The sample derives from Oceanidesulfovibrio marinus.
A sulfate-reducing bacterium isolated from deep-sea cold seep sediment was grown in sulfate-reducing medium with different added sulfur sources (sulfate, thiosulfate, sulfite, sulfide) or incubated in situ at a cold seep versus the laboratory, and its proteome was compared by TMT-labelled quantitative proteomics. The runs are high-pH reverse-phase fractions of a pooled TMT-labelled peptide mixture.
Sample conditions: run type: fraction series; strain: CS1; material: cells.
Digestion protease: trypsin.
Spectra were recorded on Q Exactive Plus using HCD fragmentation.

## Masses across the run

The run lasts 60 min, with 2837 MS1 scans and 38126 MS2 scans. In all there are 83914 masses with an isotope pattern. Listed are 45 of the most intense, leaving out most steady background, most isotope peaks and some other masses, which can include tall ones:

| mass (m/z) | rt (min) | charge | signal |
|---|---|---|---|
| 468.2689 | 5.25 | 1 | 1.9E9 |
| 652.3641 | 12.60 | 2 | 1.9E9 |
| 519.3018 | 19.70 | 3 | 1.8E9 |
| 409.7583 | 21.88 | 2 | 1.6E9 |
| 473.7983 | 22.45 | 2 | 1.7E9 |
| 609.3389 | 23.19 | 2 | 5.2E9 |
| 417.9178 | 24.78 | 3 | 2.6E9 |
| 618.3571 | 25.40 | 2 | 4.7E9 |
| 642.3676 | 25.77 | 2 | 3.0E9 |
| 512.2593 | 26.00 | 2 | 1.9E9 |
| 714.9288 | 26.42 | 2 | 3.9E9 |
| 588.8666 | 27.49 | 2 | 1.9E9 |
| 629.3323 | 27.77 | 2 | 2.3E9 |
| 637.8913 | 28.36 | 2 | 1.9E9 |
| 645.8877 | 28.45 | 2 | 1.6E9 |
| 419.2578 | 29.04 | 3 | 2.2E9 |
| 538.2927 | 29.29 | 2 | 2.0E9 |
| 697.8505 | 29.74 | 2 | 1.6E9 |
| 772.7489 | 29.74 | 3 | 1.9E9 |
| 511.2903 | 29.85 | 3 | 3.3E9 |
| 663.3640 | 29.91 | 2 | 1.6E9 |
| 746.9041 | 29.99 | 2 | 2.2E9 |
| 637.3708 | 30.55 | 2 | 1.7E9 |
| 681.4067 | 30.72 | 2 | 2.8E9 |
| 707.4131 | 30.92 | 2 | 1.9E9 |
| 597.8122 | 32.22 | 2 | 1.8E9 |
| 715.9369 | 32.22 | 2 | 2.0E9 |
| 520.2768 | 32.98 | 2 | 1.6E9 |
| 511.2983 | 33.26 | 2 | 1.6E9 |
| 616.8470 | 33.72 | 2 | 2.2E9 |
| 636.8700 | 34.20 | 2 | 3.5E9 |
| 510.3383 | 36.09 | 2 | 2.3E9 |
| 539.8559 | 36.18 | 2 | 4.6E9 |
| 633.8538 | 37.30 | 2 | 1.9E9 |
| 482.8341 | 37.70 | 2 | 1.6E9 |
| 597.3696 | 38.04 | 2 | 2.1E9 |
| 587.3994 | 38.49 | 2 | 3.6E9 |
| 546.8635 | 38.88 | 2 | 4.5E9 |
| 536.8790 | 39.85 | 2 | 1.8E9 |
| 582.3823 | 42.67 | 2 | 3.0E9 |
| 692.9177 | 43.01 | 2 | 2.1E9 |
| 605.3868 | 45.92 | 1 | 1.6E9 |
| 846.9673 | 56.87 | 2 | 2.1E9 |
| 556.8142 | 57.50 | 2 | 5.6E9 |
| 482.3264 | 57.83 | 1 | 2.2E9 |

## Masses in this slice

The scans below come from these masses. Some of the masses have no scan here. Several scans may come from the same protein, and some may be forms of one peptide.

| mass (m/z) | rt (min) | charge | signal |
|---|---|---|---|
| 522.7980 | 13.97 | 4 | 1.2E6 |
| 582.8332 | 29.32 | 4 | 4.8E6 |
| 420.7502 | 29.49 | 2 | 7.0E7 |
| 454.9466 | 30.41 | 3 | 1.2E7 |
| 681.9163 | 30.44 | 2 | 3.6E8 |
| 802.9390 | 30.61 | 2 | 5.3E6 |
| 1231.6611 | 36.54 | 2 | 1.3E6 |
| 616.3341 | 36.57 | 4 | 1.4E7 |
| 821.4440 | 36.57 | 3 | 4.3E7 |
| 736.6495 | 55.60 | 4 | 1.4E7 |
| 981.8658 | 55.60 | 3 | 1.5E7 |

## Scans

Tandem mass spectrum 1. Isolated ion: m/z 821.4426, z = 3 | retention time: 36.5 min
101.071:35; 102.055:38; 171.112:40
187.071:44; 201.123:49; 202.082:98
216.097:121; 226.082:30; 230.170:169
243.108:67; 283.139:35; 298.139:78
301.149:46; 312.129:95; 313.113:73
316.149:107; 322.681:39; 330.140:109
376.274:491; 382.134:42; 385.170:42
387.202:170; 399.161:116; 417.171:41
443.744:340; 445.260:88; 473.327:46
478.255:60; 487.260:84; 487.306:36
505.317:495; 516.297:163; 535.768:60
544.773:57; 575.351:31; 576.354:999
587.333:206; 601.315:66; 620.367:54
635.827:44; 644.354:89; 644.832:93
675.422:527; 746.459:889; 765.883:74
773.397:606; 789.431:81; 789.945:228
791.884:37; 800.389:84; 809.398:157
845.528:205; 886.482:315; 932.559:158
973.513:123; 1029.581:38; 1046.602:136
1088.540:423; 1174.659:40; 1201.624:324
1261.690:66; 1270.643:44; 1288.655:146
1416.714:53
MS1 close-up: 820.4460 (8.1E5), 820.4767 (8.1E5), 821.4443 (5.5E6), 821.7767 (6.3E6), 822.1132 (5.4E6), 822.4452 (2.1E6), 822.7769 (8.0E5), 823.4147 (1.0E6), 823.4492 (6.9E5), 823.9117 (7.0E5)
Ranking:
  [TMT6plex]-SGAAAGEISDLSQNSVAVAEK[TMT6plex] (confidence 0.99)
From: Methyl-accepting chemotaxis protein (E8L03_18995, A0ABX6NKY2)
Explained peaks:
m/z 376.274: y1
m/z 505.317: y2
m/z 576.354: y3
m/z 675.422: y4
m/z 746.459: y5
m/z 845.528: y6
m/z 932.559: y7
m/z 1046.602: y8
m/z 1174.659: y9
m/z 1261.690: y10
m/z 445.260: b3
m/z 516.297: b4
m/z 587.333: b5
m/z 644.354: b6
m/z 773.397: b7
m/z 886.482: b8
m/z 973.513: b9
m/z 1088.540: b10
m/z 1201.624: b11
m/z 1288.655: b12
m/z 1416.714: b13
m/z 487.306: y2-18
m/z 1029.581: y8-17
m/z 1270.643: b12-18
m/z 171.112: VA internal
m/z 187.071: GE internal
m/z 201.123: IS internal
m/z 202.082: NS internal
m/z 216.097: SQ internal
m/z 243.108: QN internal
m/z 283.139: NSV-18 internal
m/z 298.139: ISD-18 internal
m/z 301.149: NSV internal
m/z 312.129: SQN-18 internal
m/z 316.149: ISD internal
m/z 330.140: SQN internal
m/z 417.171: SQNS internal
m/z 101.071: immonium Q
m/z 102.055: immonium E
m/z 230.170: intact tag

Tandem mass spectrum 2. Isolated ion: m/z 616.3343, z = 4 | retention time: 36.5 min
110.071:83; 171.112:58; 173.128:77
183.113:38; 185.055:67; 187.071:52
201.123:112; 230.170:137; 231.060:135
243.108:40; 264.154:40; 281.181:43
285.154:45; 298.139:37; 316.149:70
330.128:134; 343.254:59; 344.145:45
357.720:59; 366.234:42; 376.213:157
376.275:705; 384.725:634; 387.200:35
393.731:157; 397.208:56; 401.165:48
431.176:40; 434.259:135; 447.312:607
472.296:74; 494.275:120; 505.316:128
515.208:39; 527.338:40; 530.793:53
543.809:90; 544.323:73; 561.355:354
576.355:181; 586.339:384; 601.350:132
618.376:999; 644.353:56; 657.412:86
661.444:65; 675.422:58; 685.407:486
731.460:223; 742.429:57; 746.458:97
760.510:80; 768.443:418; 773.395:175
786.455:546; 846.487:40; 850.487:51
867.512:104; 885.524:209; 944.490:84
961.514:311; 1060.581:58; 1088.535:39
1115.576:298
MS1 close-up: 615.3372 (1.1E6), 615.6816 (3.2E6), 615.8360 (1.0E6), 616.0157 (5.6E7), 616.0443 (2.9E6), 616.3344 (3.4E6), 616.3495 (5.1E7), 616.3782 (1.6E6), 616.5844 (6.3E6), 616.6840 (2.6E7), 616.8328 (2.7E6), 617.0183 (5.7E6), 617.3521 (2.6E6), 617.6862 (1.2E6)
The same neutral mass as scan 1, in a different charge state and at about the same time. The peaks in common include that scan's b6, b7, b10, y1, y2, y3, y4 and y5.
Ranking:
  [TMT6plex]-SGAAAGEISDLSQNSVAVAEK[TMT6plex] (confidence 0.90)
From: Methyl-accepting chemotaxis protein (E8L03_18995, A0ABX6NKY2)
Explained peaks:
m/z 376.275: y1
m/z 505.316: y2
m/z 576.355: y3
m/z 675.422: y4
m/z 746.458: y5
m/z 644.353: b6
m/z 773.395: b7
m/z 1088.535: b10
m/z 657.412: y4-18
m/z 230.170: intact tag

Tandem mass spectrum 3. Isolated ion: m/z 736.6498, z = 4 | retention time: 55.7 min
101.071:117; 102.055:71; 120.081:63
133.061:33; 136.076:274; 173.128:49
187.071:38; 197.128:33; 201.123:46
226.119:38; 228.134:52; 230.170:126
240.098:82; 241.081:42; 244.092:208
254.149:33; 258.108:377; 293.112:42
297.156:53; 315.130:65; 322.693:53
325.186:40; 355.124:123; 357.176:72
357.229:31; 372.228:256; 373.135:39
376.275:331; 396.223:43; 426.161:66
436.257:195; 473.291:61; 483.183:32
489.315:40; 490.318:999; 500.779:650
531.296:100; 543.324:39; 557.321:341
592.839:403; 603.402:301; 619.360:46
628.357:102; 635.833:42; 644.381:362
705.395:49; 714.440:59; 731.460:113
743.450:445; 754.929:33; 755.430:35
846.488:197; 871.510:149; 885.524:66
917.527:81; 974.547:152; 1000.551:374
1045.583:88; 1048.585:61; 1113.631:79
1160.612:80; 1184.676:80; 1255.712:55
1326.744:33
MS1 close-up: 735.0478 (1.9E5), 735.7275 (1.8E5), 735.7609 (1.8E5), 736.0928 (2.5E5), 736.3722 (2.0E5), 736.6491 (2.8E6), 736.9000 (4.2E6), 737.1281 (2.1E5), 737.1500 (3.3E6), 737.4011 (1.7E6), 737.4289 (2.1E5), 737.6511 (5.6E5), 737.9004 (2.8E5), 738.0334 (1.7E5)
Ranking:
  [TMT6plex]-TAELVQEIAAATVEQDAGADQINK[TMT6plex] (confidence 0.99)
From: Methyl-accepting chemotaxis protein (E8L03_18995, A0ABX6NKY2)
Explained peaks:
m/z 376.275: y1
m/z 490.318: y2
m/z 603.402: y3
m/z 731.460: y4
m/z 846.488: y5
m/z 917.527: y6
m/z 974.547: y7
m/z 1045.583: y8
m/z 1160.612: y9
m/z 531.296: b3
m/z 644.381: b4
m/z 743.450: b5
m/z 871.510: b6
m/z 1000.551: b7
m/z 1113.631: b8
m/z 1184.676: b9
m/z 1255.712: b10
m/z 1326.744: b11
m/z 473.291: y2-17
m/z 714.440: y4-17
m/z 635.833: y10-18(2+)
m/z 173.128: TV-28 internal
m/z 187.071: DA internal
m/z 201.123: TV internal
m/z 228.134: VQ internal
m/z 240.098: QE-18 internal
m/z 244.092: QD internal
m/z 258.108: QE internal
m/z 315.130: QDA internal
m/z 355.124: EQD-18 internal
m/z 357.176: VQE internal
m/z 373.135: EQD internal
m/z 101.071: immonium Q
m/z 102.055: immonium E
m/z 230.170: intact tag

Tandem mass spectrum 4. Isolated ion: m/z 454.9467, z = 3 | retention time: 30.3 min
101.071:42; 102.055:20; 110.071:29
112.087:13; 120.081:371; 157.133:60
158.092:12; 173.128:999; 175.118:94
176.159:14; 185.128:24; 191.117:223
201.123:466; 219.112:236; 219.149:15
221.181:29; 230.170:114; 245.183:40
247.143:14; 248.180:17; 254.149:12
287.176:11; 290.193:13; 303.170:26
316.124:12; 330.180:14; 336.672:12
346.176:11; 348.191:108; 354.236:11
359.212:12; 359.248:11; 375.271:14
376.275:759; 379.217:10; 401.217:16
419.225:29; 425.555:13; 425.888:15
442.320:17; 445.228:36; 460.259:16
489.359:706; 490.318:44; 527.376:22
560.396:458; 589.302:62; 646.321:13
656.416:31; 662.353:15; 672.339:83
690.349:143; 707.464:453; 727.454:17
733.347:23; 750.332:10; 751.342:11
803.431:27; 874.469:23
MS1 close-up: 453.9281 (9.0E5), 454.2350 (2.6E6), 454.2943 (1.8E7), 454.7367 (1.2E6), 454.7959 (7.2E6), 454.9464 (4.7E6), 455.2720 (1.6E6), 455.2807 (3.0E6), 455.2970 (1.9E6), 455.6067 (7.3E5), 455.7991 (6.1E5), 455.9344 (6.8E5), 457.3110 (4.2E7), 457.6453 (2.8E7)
Ranking:
  [TMT6plex]-ETETIALK[TMT6plex] (confidence 0.99)
From: Methyl-accepting chemotaxis protein (E8L03_18995, A0ABX6NKY2)
Explained peaks:
m/z 376.275: y1
m/z 489.359: y2
m/z 245.183: y2(2+)
m/z 560.396: y3
m/z 359.212: b1
m/z 460.259: b2
m/z 589.302: b3
m/z 690.349: b4
m/z 803.431: b5
m/z 874.469: b6
m/z 359.248: y1-17
m/z 672.339: b4-18
m/z 662.353: a4
m/z 445.228: TETI internal
m/z 102.055: immonium E
m/z 230.170: intact tag

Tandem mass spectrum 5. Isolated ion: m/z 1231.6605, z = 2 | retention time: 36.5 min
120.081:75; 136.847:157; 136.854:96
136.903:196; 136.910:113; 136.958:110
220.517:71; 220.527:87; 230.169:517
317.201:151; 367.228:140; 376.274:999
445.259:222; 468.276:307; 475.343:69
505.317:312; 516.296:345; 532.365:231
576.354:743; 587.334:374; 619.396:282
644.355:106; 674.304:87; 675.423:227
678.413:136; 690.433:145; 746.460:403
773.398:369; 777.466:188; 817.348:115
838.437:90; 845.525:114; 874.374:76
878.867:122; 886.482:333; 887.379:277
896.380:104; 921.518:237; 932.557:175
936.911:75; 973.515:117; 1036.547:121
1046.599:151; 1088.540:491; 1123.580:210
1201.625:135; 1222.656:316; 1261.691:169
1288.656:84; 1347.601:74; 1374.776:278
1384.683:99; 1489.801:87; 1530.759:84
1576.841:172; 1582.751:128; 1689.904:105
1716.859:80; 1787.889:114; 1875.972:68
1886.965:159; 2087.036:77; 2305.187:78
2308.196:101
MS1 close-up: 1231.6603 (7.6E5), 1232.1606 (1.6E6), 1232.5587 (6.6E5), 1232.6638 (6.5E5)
Same neutral mass as scan 1, in a different charge state and at about the same time. Shared peaks include that scan's y2, y3, y4, y5, y6, y7, y8 and y10.
Ranking:
  [TMT6plex]-SGAAAGEISDLSQNSVAVAEK[TMT6plex] (confidence 0.99)
From: Methyl-accepting chemotaxis protein (E8L03_18995, A0ABX6NKY2)
Explained peaks:
m/z 376.274: y1
m/z 505.317: y2
m/z 576.354: y3
m/z 675.423: y4
m/z 746.460: y5
m/z 845.525: y6
m/z 932.557: y7
m/z 1046.599: y8
m/z 1261.691: y10
m/z 1374.776: y11
m/z 1489.801: y12
m/z 1576.841: y13
m/z 1689.904: y14
m/z 1875.972: y16
m/z 317.201: b1
m/z 445.259: b3
m/z 516.296: b4
m/z 587.334: b5
m/z 644.355: b6
m/z 773.398: b7
m/z 886.482: b8
m/z 973.515: b9
m/z 1088.540: b10
m/z 1201.625: b11
m/z 1288.656: b12
m/z 1530.759: b14
m/z 1716.859: b16
m/z 1787.889: b17
m/z 1886.965: b18
m/z 2087.036: b20
m/z 1036.547: y19-17(2+)
m/z 1222.656: precursor-18(2+)
m/z 230.169: intact tag

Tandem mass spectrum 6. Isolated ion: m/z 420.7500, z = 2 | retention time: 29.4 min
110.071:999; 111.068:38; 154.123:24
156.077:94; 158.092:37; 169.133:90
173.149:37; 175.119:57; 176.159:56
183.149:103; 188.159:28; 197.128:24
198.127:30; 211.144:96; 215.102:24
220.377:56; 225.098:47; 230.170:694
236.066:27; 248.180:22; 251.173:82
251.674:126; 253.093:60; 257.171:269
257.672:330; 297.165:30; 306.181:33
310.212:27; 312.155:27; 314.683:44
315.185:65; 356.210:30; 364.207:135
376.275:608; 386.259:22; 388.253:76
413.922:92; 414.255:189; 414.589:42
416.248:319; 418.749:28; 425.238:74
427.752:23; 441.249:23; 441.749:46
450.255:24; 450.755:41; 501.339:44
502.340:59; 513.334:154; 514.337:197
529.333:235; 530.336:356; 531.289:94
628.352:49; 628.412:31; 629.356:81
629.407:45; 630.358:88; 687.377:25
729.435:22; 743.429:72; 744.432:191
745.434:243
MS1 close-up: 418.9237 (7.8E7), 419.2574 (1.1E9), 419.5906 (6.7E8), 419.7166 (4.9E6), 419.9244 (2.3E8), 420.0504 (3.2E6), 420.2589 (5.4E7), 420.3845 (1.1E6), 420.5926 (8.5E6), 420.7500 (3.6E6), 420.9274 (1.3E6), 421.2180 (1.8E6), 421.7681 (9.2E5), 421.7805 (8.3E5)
Ranking:
  LVPDIQR (confidence 0.60)
  LPVDIQR (confidence 0.10)
The order of two neighbouring residues is in doubt.
From: Methyl-accepting chemotaxis protein (E8L03_18995, A0ABX6NKY2), if the peptide is right
Explained peaks (top candidate):
m/z 175.119: y1
m/z 531.289: y4
m/z 364.207: y6(2+)
m/z 310.212: b3
m/z 425.238: b4
m/z 158.092: y1-17

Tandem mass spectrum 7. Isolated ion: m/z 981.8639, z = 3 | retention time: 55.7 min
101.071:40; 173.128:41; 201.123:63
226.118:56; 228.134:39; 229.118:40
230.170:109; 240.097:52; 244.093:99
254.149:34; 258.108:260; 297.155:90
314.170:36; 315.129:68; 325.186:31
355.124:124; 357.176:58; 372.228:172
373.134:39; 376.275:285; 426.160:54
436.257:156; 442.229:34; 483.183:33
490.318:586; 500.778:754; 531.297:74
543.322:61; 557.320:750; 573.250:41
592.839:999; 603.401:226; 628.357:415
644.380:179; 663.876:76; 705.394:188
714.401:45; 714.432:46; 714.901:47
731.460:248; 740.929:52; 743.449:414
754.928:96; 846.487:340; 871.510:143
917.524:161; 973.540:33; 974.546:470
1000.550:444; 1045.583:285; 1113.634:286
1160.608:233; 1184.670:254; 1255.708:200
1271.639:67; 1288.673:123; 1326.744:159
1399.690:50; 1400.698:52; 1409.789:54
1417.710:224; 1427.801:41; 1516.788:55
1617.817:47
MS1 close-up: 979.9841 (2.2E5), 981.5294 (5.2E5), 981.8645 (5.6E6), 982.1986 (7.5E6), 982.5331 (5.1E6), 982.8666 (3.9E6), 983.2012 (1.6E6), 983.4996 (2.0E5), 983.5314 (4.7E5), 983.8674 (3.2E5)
The same neutral mass as scan 3, at another charge and at about the same time. The peaks in common include scan 3's y2, y3, y4, y5, y6, y7, y8 and y9.
Ranking:
  [TMT6plex]-TAELVQEIAAATVEQDAGADQINK[TMT6plex] (confidence 0.99)
From: Methyl-accepting chemotaxis protein (E8L03_18995, A0ABX6NKY2)
Explained peaks:
m/z 376.275: y1
m/z 490.318: y2
m/z 603.401: y3
m/z 731.460: y4
m/z 846.487: y5
m/z 917.524: y6
m/z 974.546: y7
m/z 1045.583: y8
m/z 1160.608: y9
m/z 1288.673: y10
m/z 1417.710: y11
m/z 1516.788: y12
m/z 1617.817: y13
m/z 531.297: b3
m/z 644.380: b4
m/z 743.449: b5
m/z 871.510: b6
m/z 1000.550: b7
m/z 1113.634: b8
m/z 1184.670: b9
m/z 1255.708: b10
m/z 1326.744: b11
m/z 1427.801: b12
m/z 714.432: y4-17
m/z 1399.690: y11-18
m/z 1409.789: b12-18
m/z 173.128: TV-28 internal
m/z 201.123: TV internal
m/z 228.134: VQ internal
m/z 229.118: VE internal
m/z 240.097: QE-18 internal
m/z 244.093: QD internal
m/z 258.108: QE internal
m/z 314.170: AEL internal
m/z 315.129: QDA internal
m/z 355.124: EQD-18 internal
m/z 357.176: VQE internal
m/z 373.134: EQD internal
m/z 442.229: QEIA internal
m/z 101.071: immonium Q
m/z 230.170: intact tag
m/z 1400.698: y11-18+i

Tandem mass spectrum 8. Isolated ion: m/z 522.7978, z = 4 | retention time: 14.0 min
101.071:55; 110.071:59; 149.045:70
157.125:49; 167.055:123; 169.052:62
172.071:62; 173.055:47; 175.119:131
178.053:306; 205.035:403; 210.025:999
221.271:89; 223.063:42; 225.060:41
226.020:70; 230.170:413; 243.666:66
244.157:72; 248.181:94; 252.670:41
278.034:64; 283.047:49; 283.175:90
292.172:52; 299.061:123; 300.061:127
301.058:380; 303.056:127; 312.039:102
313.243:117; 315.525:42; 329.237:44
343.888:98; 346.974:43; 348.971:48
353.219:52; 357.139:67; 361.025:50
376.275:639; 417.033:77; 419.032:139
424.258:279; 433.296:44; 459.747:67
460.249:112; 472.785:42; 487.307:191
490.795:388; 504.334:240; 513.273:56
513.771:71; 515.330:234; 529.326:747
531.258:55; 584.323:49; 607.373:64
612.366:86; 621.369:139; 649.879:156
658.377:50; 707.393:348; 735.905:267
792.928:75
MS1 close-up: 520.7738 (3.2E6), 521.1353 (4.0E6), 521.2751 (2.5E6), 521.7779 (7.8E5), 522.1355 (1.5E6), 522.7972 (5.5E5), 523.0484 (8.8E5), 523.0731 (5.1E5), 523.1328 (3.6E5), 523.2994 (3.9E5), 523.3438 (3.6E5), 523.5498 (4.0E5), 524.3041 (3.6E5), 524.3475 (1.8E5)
Ranking:
  [TMT6plex]-VHRPQPLPSGDGNQK[TMT6plex] (confidence 0.99)
From: Methyl-accepting chemotaxis protein (E8L03_18995, A0ABX6NKY2)
Explained peaks:
m/z 376.275: y1
m/z 504.334: y2
m/z 252.670: y2(2+)
m/z 329.237: b1
m/z 424.258: b5(2+)
m/z 283.175: b5(3+)
m/z 472.785: b6(2+)
m/z 315.525: b6(3+)
m/z 529.326: b7(2+)
m/z 353.219: b7(3+)
m/z 621.369: b9(2+)
m/z 649.879: b10(2+)
m/z 707.393: b11(2+)
m/z 735.905: b12(2+)
m/z 792.928: b13(2+)
m/z 487.307: y2-17
m/z 244.157: y2-17(2+)
m/z 658.377: y4-17
m/z 612.366: b9-18(2+)
m/z 357.139: PSGD internal
m/z 101.071: immonium Q
m/z 110.071: immonium H
m/z 230.170: intact tag

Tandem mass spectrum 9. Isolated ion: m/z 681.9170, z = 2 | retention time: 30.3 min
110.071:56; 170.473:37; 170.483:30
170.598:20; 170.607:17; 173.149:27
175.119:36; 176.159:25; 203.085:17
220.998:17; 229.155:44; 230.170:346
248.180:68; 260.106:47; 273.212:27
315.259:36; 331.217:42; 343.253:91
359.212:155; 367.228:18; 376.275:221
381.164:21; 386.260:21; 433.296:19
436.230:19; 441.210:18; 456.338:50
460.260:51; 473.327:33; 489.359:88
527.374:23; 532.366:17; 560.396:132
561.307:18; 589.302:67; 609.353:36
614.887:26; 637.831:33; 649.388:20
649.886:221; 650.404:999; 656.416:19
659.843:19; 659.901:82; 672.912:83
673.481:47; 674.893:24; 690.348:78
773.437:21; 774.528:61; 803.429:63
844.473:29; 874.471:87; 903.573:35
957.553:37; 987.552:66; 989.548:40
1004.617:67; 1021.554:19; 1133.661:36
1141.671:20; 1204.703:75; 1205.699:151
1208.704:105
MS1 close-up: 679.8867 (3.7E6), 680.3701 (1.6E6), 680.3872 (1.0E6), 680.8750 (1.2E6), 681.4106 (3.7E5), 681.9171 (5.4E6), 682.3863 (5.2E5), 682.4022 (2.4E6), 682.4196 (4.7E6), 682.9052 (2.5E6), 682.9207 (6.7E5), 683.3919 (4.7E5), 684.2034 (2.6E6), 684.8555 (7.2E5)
The same neutral mass as scan 4, in a different charge state and at about the same time. Shared peaks include scan 4's b2, b3, b4, b5, b6, y1, y2 and y3.
Ranking:
  [TMT6plex]-ETETIALK[TMT6plex] (confidence 0.99)
From: Methyl-accepting chemotaxis protein (E8L03_18995, A0ABX6NKY2)
Explained peaks:
m/z 376.275: y1
m/z 489.359: y2
m/z 560.396: y3
m/z 673.481: y4
m/z 774.528: y5
m/z 903.573: y6
m/z 1004.617: y7
m/z 359.212: b1
m/z 460.260: b2
m/z 589.302: b3
m/z 690.348: b4
m/z 803.429: b5
m/z 874.471: b6
m/z 987.552: b7
m/z 331.217: a1
m/z 561.307: a3
m/z 672.912: precursor-18(2+)
m/z 230.170: intact tag

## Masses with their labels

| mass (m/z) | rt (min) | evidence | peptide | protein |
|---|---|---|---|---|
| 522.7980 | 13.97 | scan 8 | [TMT6plex]-VHRPQPLPSGDGNQK[TMT6plex] | Methyl-accepting chemotaxis protein (A0ABX6NKY2) |
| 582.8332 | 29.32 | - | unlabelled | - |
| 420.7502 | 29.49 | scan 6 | LVPDIQR (uncertain) | Methyl-accepting chemotaxis protein (A0ABX6NKY2), if the peptide is right |
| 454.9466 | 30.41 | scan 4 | [TMT6plex]-ETETIALK[TMT6plex] | Methyl-accepting chemotaxis protein (A0ABX6NKY2) |
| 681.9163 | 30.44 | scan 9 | [TMT6plex]-ETETIALK[TMT6plex] | Methyl-accepting chemotaxis protein (A0ABX6NKY2) |
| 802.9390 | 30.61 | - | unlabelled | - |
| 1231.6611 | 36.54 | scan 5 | [TMT6plex]-SGAAAGEISDLSQNSVAVAEK[TMT6plex] | Methyl-accepting chemotaxis protein (A0ABX6NKY2) |
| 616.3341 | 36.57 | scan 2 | [TMT6plex]-SGAAAGEISDLSQNSVAVAEK[TMT6plex] | Methyl-accepting chemotaxis protein (A0ABX6NKY2) |
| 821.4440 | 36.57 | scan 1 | [TMT6plex]-SGAAAGEISDLSQNSVAVAEK[TMT6plex] | Methyl-accepting chemotaxis protein (A0ABX6NKY2) |
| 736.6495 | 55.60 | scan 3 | [TMT6plex]-TAELVQEIAAATVEQDAGADQINK[TMT6plex] | Methyl-accepting chemotaxis protein (A0ABX6NKY2) |
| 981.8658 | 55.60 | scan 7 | [TMT6plex]-TAELVQEIAAATVEQDAGADQINK[TMT6plex] | Methyl-accepting chemotaxis protein (A0ABX6NKY2) |

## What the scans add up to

- Scans 1, 2, 3, 4, 5, 7, 8 and 9: 4 peptides of Methyl-accepting chemotaxis protein (E8L03_18995, A0ABX6NKY2). These scans cover residues 425-432, 503-523, 538-561 and 620-634 of its 659 residues. Scan 6 may belong here too.